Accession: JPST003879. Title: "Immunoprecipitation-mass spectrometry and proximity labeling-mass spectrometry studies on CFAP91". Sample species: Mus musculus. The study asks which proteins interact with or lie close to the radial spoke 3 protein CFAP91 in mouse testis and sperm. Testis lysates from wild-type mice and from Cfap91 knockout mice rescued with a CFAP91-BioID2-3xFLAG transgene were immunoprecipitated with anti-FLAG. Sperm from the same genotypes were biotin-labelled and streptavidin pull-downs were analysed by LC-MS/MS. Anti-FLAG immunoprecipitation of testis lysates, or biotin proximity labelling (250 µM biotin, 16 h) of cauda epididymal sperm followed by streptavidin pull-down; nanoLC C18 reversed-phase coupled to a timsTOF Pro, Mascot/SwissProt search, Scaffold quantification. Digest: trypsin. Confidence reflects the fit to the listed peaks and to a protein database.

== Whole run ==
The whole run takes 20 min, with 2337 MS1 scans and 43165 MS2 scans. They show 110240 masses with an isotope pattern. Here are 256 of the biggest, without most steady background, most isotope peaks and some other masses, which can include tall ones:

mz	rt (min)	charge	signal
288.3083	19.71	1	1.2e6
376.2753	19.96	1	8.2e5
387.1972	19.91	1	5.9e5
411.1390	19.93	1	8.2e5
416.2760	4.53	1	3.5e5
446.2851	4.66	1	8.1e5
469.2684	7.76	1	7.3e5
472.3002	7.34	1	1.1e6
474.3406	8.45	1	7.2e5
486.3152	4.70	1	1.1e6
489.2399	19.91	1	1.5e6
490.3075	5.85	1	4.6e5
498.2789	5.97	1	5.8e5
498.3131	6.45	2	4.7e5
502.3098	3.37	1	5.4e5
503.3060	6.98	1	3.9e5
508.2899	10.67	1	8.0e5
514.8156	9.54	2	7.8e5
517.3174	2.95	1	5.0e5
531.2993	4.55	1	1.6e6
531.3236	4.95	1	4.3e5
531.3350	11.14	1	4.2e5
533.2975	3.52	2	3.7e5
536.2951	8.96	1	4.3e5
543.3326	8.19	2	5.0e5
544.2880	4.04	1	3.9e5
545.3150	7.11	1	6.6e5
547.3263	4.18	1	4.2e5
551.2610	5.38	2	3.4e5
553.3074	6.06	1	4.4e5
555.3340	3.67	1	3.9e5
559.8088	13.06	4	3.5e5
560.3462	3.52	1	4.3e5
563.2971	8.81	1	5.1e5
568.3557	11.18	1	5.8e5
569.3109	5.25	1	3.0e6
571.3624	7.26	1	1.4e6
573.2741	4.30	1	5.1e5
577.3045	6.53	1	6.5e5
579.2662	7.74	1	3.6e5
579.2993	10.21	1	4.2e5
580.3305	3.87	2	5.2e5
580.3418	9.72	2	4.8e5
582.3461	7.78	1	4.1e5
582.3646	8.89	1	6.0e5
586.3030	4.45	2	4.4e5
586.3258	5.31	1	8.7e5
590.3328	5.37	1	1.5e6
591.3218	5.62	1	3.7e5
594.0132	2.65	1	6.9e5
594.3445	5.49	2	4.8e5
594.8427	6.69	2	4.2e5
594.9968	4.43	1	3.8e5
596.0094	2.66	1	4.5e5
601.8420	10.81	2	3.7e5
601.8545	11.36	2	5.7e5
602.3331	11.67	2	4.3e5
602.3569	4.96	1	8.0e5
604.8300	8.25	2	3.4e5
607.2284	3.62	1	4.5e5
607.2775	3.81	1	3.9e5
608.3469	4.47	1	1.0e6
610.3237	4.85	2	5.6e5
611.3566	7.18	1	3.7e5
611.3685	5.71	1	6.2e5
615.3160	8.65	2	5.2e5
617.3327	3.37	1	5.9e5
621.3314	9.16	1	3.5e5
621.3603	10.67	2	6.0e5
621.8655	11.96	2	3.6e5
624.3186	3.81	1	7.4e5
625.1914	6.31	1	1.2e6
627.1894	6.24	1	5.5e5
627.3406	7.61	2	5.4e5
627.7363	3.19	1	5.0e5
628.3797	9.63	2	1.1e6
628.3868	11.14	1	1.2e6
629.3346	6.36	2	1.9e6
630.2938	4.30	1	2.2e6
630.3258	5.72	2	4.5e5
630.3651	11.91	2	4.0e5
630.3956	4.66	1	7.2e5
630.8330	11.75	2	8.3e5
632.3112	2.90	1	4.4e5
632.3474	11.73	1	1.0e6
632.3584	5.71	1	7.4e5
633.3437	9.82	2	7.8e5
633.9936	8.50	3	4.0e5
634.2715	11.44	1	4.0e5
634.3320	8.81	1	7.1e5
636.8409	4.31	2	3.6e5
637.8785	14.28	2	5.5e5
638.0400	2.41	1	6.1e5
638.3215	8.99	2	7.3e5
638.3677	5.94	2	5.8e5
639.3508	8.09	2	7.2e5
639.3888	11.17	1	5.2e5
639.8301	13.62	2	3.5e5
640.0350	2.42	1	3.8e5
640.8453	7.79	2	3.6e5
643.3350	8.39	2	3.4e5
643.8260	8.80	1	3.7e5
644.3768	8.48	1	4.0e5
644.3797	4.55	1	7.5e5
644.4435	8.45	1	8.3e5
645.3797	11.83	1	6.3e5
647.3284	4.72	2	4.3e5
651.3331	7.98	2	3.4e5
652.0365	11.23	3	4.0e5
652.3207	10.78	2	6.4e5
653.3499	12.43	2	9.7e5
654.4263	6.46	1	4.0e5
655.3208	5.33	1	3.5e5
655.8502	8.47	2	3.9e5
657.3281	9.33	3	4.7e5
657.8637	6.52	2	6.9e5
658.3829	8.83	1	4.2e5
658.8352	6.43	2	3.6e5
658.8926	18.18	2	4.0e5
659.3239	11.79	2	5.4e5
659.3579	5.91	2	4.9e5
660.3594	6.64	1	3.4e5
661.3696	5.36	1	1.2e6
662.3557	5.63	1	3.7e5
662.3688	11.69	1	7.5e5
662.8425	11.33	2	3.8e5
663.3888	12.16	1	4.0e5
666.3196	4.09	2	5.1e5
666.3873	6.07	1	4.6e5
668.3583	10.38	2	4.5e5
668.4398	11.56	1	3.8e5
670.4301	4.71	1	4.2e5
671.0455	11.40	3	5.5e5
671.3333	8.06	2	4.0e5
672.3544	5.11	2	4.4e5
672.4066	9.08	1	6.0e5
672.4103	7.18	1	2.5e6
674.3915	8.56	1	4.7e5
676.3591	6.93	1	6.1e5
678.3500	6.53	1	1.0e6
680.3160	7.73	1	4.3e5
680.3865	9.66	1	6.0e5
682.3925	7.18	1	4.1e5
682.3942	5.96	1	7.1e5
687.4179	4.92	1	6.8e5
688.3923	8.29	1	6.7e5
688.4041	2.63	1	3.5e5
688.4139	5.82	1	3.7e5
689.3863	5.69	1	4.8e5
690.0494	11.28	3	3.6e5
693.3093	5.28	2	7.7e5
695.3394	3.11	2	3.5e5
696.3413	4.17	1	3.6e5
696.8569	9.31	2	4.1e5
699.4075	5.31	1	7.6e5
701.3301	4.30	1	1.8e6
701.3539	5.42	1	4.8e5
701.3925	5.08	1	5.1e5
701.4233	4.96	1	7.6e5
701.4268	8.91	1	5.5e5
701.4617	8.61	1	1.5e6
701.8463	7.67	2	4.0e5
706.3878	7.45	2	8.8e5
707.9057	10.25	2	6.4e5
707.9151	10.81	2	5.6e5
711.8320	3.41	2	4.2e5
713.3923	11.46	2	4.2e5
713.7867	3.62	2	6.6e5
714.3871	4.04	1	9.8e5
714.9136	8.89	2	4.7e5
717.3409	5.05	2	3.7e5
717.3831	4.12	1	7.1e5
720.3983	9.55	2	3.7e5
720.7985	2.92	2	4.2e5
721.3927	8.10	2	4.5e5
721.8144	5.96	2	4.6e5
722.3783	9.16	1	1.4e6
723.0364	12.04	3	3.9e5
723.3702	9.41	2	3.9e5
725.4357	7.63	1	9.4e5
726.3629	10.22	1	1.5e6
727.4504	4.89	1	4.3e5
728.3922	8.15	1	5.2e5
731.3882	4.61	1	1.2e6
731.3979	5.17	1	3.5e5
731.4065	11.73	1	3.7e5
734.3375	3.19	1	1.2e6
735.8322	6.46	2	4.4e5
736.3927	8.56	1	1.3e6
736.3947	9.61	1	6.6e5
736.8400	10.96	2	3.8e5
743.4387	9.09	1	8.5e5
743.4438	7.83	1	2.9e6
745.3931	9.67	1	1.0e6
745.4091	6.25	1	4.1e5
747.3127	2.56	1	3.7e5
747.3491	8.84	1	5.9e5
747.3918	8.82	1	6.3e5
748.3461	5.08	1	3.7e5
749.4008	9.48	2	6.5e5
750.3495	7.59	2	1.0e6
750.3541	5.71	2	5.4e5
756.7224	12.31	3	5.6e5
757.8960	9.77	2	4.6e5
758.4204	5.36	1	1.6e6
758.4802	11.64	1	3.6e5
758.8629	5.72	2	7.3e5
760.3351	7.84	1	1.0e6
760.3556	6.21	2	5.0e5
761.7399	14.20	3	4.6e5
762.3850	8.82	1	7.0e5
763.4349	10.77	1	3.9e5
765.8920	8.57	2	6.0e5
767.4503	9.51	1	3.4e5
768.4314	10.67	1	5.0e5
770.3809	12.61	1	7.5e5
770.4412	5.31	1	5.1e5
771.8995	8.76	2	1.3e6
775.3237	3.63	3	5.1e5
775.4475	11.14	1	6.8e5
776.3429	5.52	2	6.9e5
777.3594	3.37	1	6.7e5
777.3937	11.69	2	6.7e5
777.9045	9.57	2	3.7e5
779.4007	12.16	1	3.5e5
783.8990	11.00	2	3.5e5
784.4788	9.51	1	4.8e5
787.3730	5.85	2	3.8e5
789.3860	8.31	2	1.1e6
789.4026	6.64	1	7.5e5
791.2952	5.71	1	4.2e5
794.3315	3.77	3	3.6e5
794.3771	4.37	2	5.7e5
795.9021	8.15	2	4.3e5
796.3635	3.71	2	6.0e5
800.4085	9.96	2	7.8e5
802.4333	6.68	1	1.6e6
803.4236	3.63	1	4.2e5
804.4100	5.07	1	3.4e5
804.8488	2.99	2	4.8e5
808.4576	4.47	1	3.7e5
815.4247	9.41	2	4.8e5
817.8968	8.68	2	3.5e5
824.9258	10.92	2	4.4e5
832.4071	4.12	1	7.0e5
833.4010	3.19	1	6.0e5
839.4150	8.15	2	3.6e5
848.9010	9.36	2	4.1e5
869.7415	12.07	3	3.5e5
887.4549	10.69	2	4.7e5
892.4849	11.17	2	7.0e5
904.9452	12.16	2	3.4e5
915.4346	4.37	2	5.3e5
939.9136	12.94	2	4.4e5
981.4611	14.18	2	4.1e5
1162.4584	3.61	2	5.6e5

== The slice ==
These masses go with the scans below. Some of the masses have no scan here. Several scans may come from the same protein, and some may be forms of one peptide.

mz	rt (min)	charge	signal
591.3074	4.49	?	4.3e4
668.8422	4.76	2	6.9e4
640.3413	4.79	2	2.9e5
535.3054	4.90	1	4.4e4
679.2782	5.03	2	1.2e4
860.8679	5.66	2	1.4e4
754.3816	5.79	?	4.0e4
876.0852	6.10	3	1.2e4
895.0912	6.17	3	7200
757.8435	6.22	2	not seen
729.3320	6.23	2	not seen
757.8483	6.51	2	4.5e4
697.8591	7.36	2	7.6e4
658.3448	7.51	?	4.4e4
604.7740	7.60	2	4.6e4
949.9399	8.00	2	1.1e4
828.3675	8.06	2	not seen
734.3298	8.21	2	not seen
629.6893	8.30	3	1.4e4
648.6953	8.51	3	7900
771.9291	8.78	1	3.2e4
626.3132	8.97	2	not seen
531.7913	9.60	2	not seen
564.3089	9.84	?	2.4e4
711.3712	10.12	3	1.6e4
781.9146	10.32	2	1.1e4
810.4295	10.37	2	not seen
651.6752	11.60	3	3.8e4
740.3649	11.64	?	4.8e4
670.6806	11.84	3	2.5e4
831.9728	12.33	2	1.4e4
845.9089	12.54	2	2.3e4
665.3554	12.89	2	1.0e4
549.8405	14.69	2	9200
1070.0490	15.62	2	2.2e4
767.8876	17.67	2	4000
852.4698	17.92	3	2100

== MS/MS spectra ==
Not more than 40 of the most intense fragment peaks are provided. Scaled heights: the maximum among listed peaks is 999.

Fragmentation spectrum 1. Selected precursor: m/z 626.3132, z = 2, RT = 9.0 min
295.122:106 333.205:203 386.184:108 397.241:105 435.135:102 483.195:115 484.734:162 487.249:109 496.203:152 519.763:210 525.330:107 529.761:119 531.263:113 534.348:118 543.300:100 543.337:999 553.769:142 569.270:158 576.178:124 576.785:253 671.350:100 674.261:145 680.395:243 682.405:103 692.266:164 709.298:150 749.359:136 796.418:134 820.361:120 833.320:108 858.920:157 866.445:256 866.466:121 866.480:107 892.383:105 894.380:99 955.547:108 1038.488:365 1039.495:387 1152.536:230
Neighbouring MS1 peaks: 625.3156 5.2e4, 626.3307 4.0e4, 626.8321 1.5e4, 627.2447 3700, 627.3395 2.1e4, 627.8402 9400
Ions assigned: 483.195 = b5-H2O, 519.763 = y9++, 543.337 = y4, 576.785 = y10++, 680.395 = y5, 692.266 = b7-NH3, 709.298 = b7, 866.445 = y7, 1038.488 = y9, 1039.495 = y9 M+1, 1152.536 = y10
Candidates:
#1 VNGDDAHPLWK (confident)
From: Phospholipid hydroperoxide glutathione peroxidase GPX4 (Gpx4, O70325)

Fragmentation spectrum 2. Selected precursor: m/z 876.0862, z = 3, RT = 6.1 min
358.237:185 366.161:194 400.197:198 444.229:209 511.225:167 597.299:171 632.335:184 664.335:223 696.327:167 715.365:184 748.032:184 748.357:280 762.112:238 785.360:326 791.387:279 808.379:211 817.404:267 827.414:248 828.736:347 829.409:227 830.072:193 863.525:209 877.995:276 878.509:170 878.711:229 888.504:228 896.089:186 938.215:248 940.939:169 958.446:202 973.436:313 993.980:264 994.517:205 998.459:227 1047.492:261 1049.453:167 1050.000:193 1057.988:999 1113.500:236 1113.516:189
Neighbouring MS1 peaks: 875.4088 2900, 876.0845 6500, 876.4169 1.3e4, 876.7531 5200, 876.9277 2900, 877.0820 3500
Ions assigned: 632.335 = y5, 664.335 = y11++, 696.327 = b7-NH3, 827.414 = b15++, 828.736 = y21+++, 1047.492 = b19++
Candidates:
#1 AALEQEAEEEKAPEKPEDVQEEK (possible)
From: Calmegin (Clgn, P52194), if the peptide is right

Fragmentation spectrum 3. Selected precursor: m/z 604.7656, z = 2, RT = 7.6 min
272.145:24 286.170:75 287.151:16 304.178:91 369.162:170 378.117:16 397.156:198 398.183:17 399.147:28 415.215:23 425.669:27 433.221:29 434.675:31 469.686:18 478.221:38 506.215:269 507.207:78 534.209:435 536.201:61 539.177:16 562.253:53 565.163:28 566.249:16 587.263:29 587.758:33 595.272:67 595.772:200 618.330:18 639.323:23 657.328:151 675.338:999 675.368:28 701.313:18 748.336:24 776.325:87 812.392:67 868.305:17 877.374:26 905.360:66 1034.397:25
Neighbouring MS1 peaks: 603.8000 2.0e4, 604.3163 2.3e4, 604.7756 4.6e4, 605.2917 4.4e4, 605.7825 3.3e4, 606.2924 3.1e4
Ions assigned: 562.253 = y4, 776.325 = b6, 877.374 = a7, 905.360 = b7, 1034.397 = b8
Candidates:
#1 (cam)-FQEGQEEER (unlikely)
From: Coagulation factor XIII A chain (F13a1, Q8BH61), if the peptide is right

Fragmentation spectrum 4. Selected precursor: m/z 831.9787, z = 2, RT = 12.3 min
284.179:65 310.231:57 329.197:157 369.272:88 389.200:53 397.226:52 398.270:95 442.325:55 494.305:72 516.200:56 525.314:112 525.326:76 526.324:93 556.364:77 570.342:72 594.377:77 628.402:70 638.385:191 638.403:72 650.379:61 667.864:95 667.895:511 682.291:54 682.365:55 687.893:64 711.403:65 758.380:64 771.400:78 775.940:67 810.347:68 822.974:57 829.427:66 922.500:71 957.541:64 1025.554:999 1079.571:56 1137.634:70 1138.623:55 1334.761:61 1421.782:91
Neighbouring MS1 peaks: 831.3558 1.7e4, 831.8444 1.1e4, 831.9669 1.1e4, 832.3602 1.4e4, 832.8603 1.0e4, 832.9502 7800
Ions assigned: 525.314 = b5, 638.385 = b6, 667.895 = y13++, 711.403 = y14++, 822.974 = precursor-H2O++, 829.427 = y8, 1025.554 = y10, 1334.761 = y13, 1421.782 = y14
Candidates:
#1 LQSPVLPVDSANVPVK (probable)
From: Acrosomal protein KIAA1210 (Kiaa1210, E9Q0C6)

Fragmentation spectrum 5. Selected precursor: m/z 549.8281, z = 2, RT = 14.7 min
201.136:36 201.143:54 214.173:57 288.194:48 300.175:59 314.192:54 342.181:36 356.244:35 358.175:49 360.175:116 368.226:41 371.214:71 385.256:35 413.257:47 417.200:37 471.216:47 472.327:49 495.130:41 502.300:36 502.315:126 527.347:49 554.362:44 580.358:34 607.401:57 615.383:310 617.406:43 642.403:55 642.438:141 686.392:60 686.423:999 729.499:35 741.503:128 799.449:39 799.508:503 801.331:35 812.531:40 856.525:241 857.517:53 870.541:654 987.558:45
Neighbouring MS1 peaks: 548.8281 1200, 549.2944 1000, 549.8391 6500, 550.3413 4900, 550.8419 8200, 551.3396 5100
Ions assigned: 502.300 = y4, 615.383 = y5, 686.423 = y6, 799.508 = y7, 870.541 = y8
Candidates:
#1 DIALALEVVR (confident)
From: Testicular spindle-associated protein SHCBP1L (Shcbp1l, Q3TTP0)

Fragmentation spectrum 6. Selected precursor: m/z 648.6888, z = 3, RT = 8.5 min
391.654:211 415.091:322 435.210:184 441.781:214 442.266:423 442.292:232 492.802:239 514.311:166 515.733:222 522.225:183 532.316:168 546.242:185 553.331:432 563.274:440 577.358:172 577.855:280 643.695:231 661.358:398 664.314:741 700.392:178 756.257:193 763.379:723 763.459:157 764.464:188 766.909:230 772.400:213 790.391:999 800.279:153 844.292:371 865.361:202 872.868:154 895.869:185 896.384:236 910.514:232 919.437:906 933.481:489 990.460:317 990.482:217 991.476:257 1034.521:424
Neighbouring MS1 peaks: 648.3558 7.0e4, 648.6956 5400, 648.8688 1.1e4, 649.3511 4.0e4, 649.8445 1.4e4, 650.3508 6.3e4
Ions assigned: 435.210 = y3, 442.266 = internal LVTQ, 546.242 = y4-NH3, 553.331 = b4, 664.314 = y5, 763.379 = y6, 763.459 = b6, 910.514 = b7, 933.481 = y8, 1034.521 = y9
Candidates:
#1 (cam)-RPNKPLFTGLVTQC(cam)QK (unlikely)
From: NAD(P)H-hydrate epimerase (Naxe, Q8K4Z3), if the peptide is right

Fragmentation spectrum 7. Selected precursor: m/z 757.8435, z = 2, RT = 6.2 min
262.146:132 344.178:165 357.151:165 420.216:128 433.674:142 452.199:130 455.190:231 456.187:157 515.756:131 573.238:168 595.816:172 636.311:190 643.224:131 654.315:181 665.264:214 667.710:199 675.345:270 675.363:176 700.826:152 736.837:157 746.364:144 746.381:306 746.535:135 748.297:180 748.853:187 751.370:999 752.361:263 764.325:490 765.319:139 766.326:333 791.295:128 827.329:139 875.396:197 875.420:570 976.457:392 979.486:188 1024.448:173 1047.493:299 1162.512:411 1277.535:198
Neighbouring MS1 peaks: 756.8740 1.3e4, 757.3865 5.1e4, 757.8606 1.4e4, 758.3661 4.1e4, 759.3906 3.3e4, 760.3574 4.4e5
Ions assigned: 636.311 = y5-H2O, 654.315 = y5, 665.264 = b5, 748.853 = precursor-H2O++, 751.370 = y6, 764.325 = b6, 1024.448 = b8
Candidates:
#1 DRDDYVPYTGE(cam)K (unlikely)
From: Tropomodulin-3 (Tmod3, Q9JHJ0), if the peptide is right

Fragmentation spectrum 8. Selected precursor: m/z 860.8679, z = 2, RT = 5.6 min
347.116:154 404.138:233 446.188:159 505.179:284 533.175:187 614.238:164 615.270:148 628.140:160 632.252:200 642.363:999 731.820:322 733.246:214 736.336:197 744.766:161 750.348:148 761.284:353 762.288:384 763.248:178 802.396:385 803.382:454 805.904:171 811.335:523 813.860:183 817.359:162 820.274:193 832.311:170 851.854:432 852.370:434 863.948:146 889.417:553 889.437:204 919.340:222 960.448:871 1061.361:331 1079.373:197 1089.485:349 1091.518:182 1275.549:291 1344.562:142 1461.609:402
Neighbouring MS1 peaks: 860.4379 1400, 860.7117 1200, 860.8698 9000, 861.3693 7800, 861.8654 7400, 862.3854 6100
Ions assigned: 642.363 = y5, 761.284 = b7, 802.396 = y6, 811.335 = y14++, 832.311 = b8, 851.854 = precursor-H2O++, 852.370 = precursor-NH3++, 889.417 = y7, 919.340 = b9, 960.448 = y8, 1061.361 = b10-H2O, 1079.373 = b10, 1089.485 = y9, 1275.549 = y11, 1461.609 = y13
Candidates:
#1 VC(cam)GEGEEASC(cam)PELQR (confident)
From: Acrosomal protein KIAA1210 (Kiaa1210, E9Q0C6)

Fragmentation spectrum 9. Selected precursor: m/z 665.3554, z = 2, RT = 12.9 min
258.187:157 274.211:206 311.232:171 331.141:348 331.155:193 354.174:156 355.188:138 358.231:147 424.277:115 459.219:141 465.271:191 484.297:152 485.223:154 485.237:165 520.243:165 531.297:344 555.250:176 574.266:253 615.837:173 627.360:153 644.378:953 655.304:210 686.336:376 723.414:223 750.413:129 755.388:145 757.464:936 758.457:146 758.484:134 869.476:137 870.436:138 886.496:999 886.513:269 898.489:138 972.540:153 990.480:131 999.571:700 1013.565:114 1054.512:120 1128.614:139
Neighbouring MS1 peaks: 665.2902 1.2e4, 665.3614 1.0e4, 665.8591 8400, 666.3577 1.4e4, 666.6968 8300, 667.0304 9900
Ions assigned: 531.297 = y4, 555.250 = b5-H2O, 644.378 = y5, 686.336 = b6, 757.464 = y6, 869.476 = y7-NH3, 886.496 = y7, 999.571 = y8, 1128.614 = y9
Candidates:
#1 (cam)-GSELELLQEVR (likely)
From: E3 ubiquitin-protein ligase TRIM21 (Trim21, Q62191), if the peptide is right

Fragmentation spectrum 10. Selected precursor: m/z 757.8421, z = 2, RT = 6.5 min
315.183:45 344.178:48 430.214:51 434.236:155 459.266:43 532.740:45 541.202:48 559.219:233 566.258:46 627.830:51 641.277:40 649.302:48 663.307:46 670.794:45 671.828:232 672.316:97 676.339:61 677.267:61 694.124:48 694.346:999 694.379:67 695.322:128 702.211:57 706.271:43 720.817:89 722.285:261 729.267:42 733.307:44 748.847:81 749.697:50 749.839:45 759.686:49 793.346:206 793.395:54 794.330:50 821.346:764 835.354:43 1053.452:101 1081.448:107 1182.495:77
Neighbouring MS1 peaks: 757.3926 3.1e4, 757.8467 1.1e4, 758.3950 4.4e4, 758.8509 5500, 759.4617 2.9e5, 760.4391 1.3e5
Ions assigned: 541.202 = b4-H2O, 559.219 = b4, 663.307 = y11-NH3++, 671.828 = y11++, 676.339 = y6-H2O, 694.346 = y6, 722.285 = b5, 748.847 = precursor-H2O++, 793.395 = y7, 821.346 = b6, 1081.448 = b8, 1182.495 = b9
Candidates:
#1 (cam)-DRDDYVPYTGEK (possible)
#2 D(cam)RDDYVPYTGEK (unlikely)
From: Tropomodulin-3 (Tmod3, Q9JHJ0), if the peptide is right

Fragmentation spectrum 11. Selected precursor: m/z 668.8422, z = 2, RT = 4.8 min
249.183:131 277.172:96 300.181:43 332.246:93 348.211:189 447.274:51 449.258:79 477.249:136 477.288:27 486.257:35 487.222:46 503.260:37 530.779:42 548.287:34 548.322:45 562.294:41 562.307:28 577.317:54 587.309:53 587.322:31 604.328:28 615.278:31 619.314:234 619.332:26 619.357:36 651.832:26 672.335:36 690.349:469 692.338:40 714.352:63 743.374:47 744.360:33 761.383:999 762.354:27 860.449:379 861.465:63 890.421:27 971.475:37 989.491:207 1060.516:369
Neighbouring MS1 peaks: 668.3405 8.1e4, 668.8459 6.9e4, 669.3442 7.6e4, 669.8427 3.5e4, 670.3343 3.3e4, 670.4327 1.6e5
Ions assigned: 562.294 = y4, 587.309 = y11++, 619.314 = y5, 672.335 = y6-H2O, 690.349 = y6, 743.374 = y7-H2O, 744.360 = y7-NH3, 761.383 = y7, 860.449 = y8, 890.421 = b9, 971.475 = y9-H2O, 989.491 = y9, 1060.516 = y10
Candidates:
#1 YLAEVAAGDD(cam)KK (possible)
#2 YLAEVAAGDDK(cam)K (unlikely)
#3 YLAEVAAGD(cam)DKK (unlikely)
From: 14-3-3 protein zeta/delta (Ywhaz, P63101), if the peptide is right

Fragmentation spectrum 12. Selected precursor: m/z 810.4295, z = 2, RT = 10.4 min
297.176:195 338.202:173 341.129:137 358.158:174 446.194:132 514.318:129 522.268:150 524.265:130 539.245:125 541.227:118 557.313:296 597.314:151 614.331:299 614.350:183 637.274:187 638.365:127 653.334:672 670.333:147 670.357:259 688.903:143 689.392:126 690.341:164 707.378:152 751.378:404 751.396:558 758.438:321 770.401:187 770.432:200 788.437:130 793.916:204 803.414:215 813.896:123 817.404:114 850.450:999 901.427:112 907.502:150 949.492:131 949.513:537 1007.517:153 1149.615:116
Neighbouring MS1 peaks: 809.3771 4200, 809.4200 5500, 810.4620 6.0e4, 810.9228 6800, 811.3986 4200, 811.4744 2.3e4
Ions assigned: 541.227 = b5-NH3, 557.313 = y5, 614.331 = y6, 653.334 = b6-H2O, 751.378 = y7, 770.401 = b7, 850.450 = y8, 949.513 = y9, 1149.615 = y11
Candidates:
#1 (cam)-GENLSLVVHGPGDIR (unlikely)
#2 GE(cam)NLSLVVHGPGDIR (unlikely)
From: Sorbitol dehydrogenase (Sord, Q64442), if the peptide is right

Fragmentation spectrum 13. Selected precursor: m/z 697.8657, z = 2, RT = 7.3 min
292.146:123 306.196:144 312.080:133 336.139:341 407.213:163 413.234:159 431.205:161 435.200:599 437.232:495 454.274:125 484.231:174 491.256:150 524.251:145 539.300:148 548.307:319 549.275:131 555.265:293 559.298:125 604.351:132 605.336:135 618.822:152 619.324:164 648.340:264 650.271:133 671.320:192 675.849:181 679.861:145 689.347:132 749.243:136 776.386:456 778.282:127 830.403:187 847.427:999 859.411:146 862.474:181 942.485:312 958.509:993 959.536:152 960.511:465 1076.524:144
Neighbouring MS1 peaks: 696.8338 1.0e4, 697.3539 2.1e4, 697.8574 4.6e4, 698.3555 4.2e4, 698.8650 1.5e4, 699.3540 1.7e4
Ions assigned: 689.347 = precursor-NH3++, 958.509 = y10, 1076.524 = b10
Candidates:
#1 (cam)-IEHPGLSIGDTAK (unlikely)
#2 IEH(cam)PGLSIGDTAK (unlikely)
#3 IE(cam)HPGLSIGDTAK (unlikely)
From: High mobility group protein B2 (Hmgb2, P30681), if the peptide is right

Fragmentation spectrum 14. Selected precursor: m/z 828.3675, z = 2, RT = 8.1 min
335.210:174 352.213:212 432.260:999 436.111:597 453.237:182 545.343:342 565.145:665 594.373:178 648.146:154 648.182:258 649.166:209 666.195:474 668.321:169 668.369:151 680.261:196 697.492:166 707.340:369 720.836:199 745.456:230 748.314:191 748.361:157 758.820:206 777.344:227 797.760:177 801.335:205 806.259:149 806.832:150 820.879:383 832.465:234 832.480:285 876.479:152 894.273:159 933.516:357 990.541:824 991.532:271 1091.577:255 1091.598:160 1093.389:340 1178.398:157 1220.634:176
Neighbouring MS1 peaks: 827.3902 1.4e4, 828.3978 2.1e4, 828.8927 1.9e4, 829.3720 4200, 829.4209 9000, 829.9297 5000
Ions assigned: 565.145 = b4, 648.182 = b5-H2O, 666.195 = b5, 745.456 = y7, 748.361 = y14++, 806.259 = b7-H2O, 832.480 = y8, 933.516 = y9, 990.541 = y10, 1091.598 = y11, 1093.389 = b10-H2O, 1220.634 = y12
Candidates:
#1 C(cam)C(cam)DETGTSSLLPTSK (confident)
From: Acrosomal protein KIAA1210 (Kiaa1210, E9Q0C6)

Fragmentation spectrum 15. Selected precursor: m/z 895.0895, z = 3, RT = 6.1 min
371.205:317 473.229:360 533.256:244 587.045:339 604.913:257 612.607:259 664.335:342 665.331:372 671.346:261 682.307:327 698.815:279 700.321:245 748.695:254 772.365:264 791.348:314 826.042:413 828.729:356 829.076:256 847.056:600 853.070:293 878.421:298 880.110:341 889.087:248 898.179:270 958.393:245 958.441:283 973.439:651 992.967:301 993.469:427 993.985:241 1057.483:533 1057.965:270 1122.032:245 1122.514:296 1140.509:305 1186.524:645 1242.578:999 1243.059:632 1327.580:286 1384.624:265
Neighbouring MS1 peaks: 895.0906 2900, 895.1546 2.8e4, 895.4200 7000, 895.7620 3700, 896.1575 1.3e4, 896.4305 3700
Ions assigned: no assignments
Candidates: none found

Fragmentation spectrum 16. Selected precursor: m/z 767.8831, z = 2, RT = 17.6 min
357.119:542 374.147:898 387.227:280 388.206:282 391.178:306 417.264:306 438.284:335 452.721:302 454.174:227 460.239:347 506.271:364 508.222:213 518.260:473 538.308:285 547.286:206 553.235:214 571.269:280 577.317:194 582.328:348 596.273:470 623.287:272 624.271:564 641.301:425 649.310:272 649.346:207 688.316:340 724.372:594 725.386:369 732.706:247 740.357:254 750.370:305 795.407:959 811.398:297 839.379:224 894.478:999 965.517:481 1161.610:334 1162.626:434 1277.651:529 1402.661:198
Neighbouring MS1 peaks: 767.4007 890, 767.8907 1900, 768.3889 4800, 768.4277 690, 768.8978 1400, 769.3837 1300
Ions assigned: 506.271 = y4, 553.235 = b5-NH3, 623.287 = b6-H2O, 624.271 = b6-NH3, 641.301 = b6, 724.372 = y6, 740.357 = b7, 795.407 = y7, 811.398 = b8, 894.478 = y8, 965.517 = y9
Candidates:
#1 (cam)-SNDPVAVAFADMLK (unlikely)
#2 SND(cam)PVAVAFADMLK (unlikely)
From: Tropomodulin-3 (Tmod3, Q9JHJ0), if the peptide is right

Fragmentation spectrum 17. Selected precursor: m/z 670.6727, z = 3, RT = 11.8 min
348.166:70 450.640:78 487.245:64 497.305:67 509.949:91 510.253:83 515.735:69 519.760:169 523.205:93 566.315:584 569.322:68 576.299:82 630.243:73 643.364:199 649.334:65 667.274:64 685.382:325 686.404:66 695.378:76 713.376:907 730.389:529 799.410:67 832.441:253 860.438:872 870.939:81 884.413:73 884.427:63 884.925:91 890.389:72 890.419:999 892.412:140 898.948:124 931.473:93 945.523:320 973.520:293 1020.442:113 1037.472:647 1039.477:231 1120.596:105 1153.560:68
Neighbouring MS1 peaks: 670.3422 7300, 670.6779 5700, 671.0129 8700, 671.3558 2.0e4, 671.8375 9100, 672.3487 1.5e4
Ions assigned: 510.253 = y8-H2O++, 566.315 = b5, 643.364 = y5, 649.334 = y10++, 685.382 = a6, 695.378 = b6-H2O, 713.376 = b6, 730.389 = y6, 860.438 = b7, 890.419 = y7, 898.948 = y15++, 973.520 = b8, 1020.442 = y8-NH3, 1037.472 = y8, 1120.596 = b9
Candidates:
#1 (cam)-RPPSAFFLFC(cam)SENRPK (likely)
From: High mobility group protein B2 (Hmgb2, P30681), if the peptide is right

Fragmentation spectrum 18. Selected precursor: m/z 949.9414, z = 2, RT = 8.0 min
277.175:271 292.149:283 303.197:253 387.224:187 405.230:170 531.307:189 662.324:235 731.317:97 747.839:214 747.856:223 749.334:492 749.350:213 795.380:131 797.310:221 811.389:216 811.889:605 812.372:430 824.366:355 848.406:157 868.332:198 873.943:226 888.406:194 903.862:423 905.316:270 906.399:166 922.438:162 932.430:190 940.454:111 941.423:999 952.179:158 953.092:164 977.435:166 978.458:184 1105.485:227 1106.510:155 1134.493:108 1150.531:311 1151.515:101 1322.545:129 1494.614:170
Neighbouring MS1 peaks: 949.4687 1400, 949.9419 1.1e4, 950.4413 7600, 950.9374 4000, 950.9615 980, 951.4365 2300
Ions assigned: 731.317 = y6-H2O, 747.839 = y12++, 749.350 = y6, 848.406 = y7, 922.438 = b7, 941.423 = precursor-NH3++, 977.435 = y8, 1150.531 = b9
Candidates:
#1 LYQPEYQEVSTEEQR (probable)
From: Hypoxia up-regulated protein 1 (Hyou1, Q9JKR6)

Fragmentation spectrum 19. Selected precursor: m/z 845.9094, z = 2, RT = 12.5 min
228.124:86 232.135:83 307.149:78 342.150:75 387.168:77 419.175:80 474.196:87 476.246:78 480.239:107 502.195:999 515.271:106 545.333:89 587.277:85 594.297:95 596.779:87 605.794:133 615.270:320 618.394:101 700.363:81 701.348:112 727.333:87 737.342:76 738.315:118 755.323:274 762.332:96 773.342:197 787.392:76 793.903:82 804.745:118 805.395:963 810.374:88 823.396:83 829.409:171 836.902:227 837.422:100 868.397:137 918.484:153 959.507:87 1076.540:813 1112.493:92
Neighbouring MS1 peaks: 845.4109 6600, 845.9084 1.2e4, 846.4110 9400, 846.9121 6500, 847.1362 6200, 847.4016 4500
Ions assigned: 387.168 = b3, 474.196 = a4, 502.195 = b4, 587.277 = y5-NH3, 615.270 = b5, 737.342 = y12-NH3++, 836.902 = precursor-H2O++, 1076.540 = y9
Candidates:
#1 EAWDLGVC(cam)RDSVQR (possible)
From: E3 ubiquitin-protein ligase TRIM21 (Trim21, Q62191), if the peptide is right

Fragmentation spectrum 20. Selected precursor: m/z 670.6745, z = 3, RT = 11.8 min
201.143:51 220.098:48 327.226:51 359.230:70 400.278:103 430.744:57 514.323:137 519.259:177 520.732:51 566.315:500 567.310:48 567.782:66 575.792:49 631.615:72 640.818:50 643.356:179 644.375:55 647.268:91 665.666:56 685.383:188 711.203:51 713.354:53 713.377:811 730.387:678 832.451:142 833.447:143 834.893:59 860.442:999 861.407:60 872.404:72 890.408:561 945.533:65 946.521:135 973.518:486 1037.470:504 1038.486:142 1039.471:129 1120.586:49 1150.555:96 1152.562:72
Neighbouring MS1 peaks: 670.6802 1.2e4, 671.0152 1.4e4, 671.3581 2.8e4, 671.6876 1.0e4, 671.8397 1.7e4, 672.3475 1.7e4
Ions assigned: 566.315 = b5, 575.792 = y9++, 640.818 = b10++, 643.356 = y5, 685.383 = a6, 713.354 = y6-NH3, 713.377 = b6, 730.387 = y6, 832.451 = a7, 833.447 = a7 M+1, 860.442 = b7, 872.404 = y7-H2O, 890.408 = y7, 945.533 = a8, 973.518 = b8, 1037.470 = y8, 1120.586 = b9, 1150.555 = y9
Candidates:
#1 (cam)-RPPSAFFLFC(cam)SENRPK (unlikely)
From: High mobility group protein B2 (Hmgb2, P30681), if the peptide is right

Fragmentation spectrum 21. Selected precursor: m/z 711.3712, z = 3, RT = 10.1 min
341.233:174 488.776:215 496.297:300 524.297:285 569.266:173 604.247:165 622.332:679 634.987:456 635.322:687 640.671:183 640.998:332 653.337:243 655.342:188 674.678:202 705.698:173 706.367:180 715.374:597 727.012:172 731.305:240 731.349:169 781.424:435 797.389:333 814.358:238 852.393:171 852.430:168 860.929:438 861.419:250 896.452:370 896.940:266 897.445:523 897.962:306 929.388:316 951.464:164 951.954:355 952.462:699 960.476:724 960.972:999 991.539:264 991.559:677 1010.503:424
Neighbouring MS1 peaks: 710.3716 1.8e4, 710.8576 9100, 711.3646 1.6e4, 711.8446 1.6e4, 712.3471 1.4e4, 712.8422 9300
Ions assigned: 622.332 = y10++, 635.322 = y5-H2O, 653.337 = y5, 705.698 = precursor-NH3+++, 706.367 = y11-H2O++, 715.374 = y11++, 781.424 = y6, 860.929 = y13++, 896.452 = y14++, 897.962 = b15++, 951.464 = y15-H2O++, 951.954 = y15-NH3++, 952.462 = y15-NH3++ M+1, 960.476 = y15++, 960.972 = y15++ M+1, 991.559 = y8
Candidates:
#1 LVQAQYWHDPIKESVYR (confident)
From: Palmitoyl-protein thioesterase 1 (Ppt1, O88531)

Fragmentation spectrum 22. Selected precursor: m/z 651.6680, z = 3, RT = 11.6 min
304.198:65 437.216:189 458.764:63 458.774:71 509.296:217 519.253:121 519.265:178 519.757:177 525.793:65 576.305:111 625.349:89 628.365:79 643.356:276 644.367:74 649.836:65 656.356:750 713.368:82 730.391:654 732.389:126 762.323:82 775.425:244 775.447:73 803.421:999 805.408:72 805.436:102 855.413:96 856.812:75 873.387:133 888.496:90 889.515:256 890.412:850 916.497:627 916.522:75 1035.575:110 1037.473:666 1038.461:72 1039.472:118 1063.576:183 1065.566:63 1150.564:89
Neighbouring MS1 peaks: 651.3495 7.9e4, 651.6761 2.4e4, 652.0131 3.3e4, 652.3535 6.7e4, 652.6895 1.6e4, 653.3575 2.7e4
Ions assigned: 458.764 = b8++, 519.253 = y8++, 625.349 = y5-H2O, 643.356 = y5, 656.356 = b6, 713.368 = y6-NH3, 730.391 = y6, 775.425 = a7, 803.421 = b7, 855.413 = b14++, 873.387 = y7-NH3, 890.412 = y7, 916.497 = b8, 1035.575 = a9, 1037.473 = y8, 1063.576 = b9, 1150.564 = y9
Candidates:
#1 RPPSAFFLFC(cam)SENRPK (probable)
From: High mobility group protein B2 (Hmgb2, P30681)

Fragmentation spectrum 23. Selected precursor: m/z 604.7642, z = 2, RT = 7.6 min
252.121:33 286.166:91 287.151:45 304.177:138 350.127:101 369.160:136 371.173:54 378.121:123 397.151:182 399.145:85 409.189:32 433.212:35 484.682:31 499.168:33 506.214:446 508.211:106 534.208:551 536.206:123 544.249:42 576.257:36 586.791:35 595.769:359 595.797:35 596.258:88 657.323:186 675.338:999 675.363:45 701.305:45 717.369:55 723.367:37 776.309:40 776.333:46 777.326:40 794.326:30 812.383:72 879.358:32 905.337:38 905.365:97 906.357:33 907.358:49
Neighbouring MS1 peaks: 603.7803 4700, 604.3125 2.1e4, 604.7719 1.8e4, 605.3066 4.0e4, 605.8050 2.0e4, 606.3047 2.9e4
Ions assigned: no assignments
Candidates: no confident match

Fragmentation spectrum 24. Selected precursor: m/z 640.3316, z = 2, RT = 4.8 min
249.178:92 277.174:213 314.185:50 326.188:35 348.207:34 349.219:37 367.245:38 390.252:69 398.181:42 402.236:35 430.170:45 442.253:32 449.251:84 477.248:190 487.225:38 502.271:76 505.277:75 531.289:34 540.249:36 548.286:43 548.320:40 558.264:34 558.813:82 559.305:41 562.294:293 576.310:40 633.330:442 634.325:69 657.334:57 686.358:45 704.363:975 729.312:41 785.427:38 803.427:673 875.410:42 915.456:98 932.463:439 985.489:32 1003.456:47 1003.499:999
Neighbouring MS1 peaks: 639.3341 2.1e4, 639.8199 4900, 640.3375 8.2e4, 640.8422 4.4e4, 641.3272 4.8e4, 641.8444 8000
Ions assigned: 558.264 = b11-H2O++, 558.813 = y11++, 562.294 = y5, 576.310 = b5, 633.330 = y6, 686.358 = y7-H2O, 704.363 = y7, 785.427 = y8-H2O, 803.427 = y8, 915.456 = y9-NH3, 932.463 = y9, 985.489 = y10-H2O, 1003.499 = y10
Candidates:
#1 YLAEVAAGDDKK (confident)
From: 14-3-3 protein zeta/delta (Ywhaz, P63101)

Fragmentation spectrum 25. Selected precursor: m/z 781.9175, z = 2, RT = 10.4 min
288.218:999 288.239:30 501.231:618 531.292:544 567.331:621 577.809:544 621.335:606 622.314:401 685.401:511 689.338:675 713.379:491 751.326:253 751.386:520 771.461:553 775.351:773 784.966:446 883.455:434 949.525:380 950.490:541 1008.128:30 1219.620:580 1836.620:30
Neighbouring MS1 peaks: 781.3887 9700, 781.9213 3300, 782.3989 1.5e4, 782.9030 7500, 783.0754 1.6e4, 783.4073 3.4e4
Ions assigned: 501.231 = b5, 713.379 = b7, 751.386 = y7, 949.525 = b9
Candidates:
#1 GENLSLVVHGPGDIR (probable)
From: Sorbitol dehydrogenase (Sord, Q64442)

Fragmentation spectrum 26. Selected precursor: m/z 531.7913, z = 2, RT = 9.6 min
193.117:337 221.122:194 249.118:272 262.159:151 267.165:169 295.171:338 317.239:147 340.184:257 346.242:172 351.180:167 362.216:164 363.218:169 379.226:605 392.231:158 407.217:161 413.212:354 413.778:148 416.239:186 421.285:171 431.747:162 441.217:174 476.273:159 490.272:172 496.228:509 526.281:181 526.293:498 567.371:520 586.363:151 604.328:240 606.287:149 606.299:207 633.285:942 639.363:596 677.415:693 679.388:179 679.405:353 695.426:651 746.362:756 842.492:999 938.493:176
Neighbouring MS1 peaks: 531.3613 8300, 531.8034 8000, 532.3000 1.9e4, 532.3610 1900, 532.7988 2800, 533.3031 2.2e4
Ions assigned: 496.228 = b3, 526.281 = internal FQHL, 567.371 = y5, 633.285 = b4, 695.426 = y6, 746.362 = b5, 842.492 = y7
Candidates:
#1 (cam)-YFQHLLGK (probable)
From: Hypoxia up-regulated protein 1 (Hyou1, Q9JKR6)

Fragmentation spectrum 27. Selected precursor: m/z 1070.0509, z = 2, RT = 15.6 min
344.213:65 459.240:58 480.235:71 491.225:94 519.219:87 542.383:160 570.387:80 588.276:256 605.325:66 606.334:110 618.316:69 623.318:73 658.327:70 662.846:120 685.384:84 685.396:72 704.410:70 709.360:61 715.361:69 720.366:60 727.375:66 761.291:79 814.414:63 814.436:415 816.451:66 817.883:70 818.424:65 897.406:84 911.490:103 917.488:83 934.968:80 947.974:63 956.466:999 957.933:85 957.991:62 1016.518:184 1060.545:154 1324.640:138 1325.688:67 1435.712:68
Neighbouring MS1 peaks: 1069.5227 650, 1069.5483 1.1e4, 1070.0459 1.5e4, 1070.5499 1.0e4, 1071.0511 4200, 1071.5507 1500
Ions assigned: 459.240 = y4-NH3, 605.325 = y5, 606.334 = y5 M+1, 623.318 = internal PNPTNV, 662.846 = y12++, 685.396 = b6, 727.375 = y13++, 814.436 = b7, 818.424 = y7, 911.490 = b8, 947.974 = y17-NH3++, 956.466 = y17++, 1016.518 = y9, 1060.545 = precursor-H2O++, 1435.712 = y13-H2O
Candidates:
#1 ILPVFDEPPNPTNVEESLK via the M+1 peak (probable)
From: Tropomodulin-3 (Tmod3, Q9JHJ0)

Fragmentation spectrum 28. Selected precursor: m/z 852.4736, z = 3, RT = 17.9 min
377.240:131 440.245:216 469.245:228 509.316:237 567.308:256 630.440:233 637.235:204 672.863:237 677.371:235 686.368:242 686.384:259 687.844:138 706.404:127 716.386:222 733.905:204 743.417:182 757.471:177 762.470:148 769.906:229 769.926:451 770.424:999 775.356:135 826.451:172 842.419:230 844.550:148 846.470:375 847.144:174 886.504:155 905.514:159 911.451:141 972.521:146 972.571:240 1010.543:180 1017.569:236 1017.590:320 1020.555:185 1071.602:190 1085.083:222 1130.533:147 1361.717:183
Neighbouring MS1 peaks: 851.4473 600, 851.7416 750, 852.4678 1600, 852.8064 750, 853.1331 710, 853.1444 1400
Ions assigned: 672.863 = y11++, 677.371 = b12-H2O++, 686.368 = b12++, 716.386 = b6-H2O, 733.905 = b13-H2O++, 757.471 = y6, 769.926 = y13++, 826.451 = y14++, 846.470 = precursor-H2O+++, 886.504 = b8-H2O, 972.571 = y8, 1017.590 = b9, 1071.602 = y9, 1085.083 = b19++
Candidates:
#1 QQLNIHGLLPPC(cam)IVSQELQVLR (probable)
From: a variant or close relative of NADP-dependent malic enzyme (Me1, P06801)

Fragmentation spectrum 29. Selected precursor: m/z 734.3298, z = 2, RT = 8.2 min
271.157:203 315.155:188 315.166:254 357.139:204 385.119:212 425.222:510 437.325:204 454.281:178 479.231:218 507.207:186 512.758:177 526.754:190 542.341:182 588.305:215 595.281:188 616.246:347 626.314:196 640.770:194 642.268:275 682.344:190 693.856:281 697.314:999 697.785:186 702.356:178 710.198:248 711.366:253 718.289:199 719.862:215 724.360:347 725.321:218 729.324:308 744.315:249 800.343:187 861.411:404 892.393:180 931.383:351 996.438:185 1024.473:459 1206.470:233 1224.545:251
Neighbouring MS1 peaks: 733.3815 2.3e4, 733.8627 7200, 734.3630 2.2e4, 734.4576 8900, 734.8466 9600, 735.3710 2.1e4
Ions assigned: 724.360 = y6, 725.321 = precursor-H2O++, 744.315 = b5, 861.411 = y7, 1024.473 = y8, 1224.545 = y10
Candidates:
#1 (cam)-WAEYHADIYDK (possible)
From: 14 kDa phosphohistidine phosphatase (Phpt1, Q9DAK9), if the peptide is right

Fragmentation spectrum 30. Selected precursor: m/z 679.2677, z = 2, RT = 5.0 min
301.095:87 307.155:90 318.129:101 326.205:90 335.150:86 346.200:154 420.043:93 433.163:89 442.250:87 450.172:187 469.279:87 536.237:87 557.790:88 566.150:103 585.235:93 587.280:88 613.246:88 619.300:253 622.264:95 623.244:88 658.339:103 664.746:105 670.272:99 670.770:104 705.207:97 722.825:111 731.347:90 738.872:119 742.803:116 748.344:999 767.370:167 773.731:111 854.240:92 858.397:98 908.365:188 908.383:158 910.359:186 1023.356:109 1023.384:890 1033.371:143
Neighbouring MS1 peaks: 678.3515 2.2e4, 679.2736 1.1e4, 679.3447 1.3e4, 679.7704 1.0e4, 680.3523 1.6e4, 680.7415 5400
Ions assigned: 442.250 = y5-NH3, 613.246 = y11-H2O++, 619.300 = y6, 670.272 = precursor-H2O++, 670.770 = precursor-H2O++ M+1, 748.344 = y7, 908.365 = y8, 1023.384 = y9
Candidates:
#1 NGYDC(cam)EC(cam)LGGGR (probable)
From: 14 kDa phosphohistidine phosphatase (Phpt1, Q9DAK9)

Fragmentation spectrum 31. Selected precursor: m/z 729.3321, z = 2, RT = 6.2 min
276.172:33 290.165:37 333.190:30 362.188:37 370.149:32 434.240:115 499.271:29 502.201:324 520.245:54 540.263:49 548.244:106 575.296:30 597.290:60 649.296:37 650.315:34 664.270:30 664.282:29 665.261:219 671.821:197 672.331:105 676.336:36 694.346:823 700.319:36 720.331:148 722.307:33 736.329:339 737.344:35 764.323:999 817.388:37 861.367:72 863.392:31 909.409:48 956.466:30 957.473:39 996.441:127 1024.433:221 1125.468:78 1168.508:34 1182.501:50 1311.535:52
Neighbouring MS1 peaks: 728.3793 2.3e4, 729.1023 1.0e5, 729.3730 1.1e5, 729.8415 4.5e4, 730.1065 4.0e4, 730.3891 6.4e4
Ions assigned: 597.290 = y5, 665.261 = b5, 671.821 = y11++, 676.336 = y6-H2O, 694.346 = y6, 720.331 = precursor-H2O++, 764.323 = b6, 861.367 = b7, 956.466 = y8, 996.441 = a8, 1024.433 = b8, 1125.468 = b9, 1168.508 = y10-H2O, 1182.501 = b10, 1311.535 = b11
Candidates:
#1 DRDDYVPYTGEK (confident)
From: Tropomodulin-3 (Tmod3, Q9JHJ0)

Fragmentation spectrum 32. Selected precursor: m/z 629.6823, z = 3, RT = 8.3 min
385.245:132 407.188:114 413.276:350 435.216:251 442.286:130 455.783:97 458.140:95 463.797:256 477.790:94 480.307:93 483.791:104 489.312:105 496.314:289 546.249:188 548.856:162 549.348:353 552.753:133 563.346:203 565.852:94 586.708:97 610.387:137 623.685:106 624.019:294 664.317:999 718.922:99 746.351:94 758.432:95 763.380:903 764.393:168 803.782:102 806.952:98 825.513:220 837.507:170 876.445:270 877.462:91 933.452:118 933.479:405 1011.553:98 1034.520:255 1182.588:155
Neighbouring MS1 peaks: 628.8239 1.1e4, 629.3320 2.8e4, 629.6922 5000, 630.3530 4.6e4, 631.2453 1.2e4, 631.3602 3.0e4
Ions assigned: 623.685 = precursor-H2O+++, 664.317 = y5, 746.351 = y6-NH3, 763.380 = y6, 876.445 = y7, 933.479 = y8, 1011.553 = b9, 1034.520 = y9
Candidates:
#1 RPNKPLFTGLVTQC(cam)QK (probable)
From: NAD(P)H-hydrate epimerase (Naxe, Q8K4Z3)

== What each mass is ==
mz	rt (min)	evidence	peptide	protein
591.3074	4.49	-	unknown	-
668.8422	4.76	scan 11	YLAEVAAGDD(cam)KK (only a guess)	Ywhaz, if the peptide is right
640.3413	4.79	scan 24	YLAEVAAGDDKK	Ywhaz
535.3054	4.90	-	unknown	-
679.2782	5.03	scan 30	NGYDC(cam)EC(cam)LGGGR	Phpt1
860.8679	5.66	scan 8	VC(cam)GEGEEASC(cam)PELQR	Kiaa1210
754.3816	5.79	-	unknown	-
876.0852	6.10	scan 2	AALEQEAEEEKAPEKPEDVQEEK (uncertain)	Clgn, if the peptide is right
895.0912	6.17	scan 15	unknown	-
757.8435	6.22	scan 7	DRDDYVPYTGE(cam)K (only a guess)	Tmod3, if the peptide is right
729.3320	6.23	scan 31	DRDDYVPYTGEK	Tmod3
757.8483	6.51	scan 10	(cam)-DRDDYVPYTGEK (uncertain)	Tmod3, if the peptide is right
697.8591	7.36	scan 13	(cam)-IEHPGLSIGDTAK (only a guess)	Hmgb2, if the peptide is right
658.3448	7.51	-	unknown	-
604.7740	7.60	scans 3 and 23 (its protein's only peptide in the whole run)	(cam)-FQEGQEEER (only a guess)	F13a1, if the peptide is right (rests on one peptide)
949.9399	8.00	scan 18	LYQPEYQEVSTEEQR	Hyou1
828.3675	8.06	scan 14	C(cam)C(cam)DETGTSSLLPTSK	Kiaa1210
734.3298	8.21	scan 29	(cam)-WAEYHADIYDK (only a guess)	Phpt1, if the peptide is right
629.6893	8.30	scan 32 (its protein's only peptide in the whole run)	RPNKPLFTGLVTQC(cam)QK	Naxe (rests on one peptide)
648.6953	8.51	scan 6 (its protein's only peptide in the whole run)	(cam)-RPNKPLFTGLVTQC(cam)QK (only a guess)	Naxe, if the peptide is right (rests on one peptide)
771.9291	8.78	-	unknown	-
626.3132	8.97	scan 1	VNGDDAHPLWK	Gpx4
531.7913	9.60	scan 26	(cam)-YFQHLLGK	Hyou1
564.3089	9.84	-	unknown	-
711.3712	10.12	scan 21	LVQAQYWHDPIKESVYR	Ppt1
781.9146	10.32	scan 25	GENLSLVVHGPGDIR	Sord
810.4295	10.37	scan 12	(cam)-GENLSLVVHGPGDIR (only a guess)	Sord, if the peptide is right
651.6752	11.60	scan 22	RPPSAFFLFC(cam)SENRPK	Hmgb2
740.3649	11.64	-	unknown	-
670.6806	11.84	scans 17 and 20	(cam)-RPPSAFFLFC(cam)SENRPK (uncertain)	Hmgb2, if the peptide is right
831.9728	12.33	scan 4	LQSPVLPVDSANVPVK	Kiaa1210
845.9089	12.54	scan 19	EAWDLGVC(cam)RDSVQR (uncertain)	Trim21, if the peptide is right
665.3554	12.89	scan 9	(cam)-GSELELLQEVR (uncertain)	Trim21, if the peptide is right
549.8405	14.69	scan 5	DIALALEVVR	Shcbp1l
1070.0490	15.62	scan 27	ILPVFDEPPNPTNVEESLK via the M+1 peak	Tmod3
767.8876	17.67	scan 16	(cam)-SNDPVAVAFADMLK (only a guess)	Tmod3, if the peptide is right
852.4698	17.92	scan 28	QQLNIHGLLPPC(cam)IVSQELQVLR	a variant or close relative of Me1

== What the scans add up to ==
- Scans 4, 8 and 14: 3 peptides of Acrosomal protein KIAA1210 (Kiaa1210, E9Q0C6). These scans cover residues 438-452, 1374-1389 and 1483-1497 of its 1637 residues.
- Scans 18 and 26: 2 peptides of Hypoxia up-regulated protein 1 (Hyou1, Q9JKR6). These scans cover residues 99-106 and 754-768 of its 999 residues.
- Scans 27 and 31: 2 peptides of Tropomodulin-3 (Tmod3, Q9JHJ0). These scans cover residues 82-93 and 173-191 of its 352 residues. Scans 7, 10 and 16 may belong here too.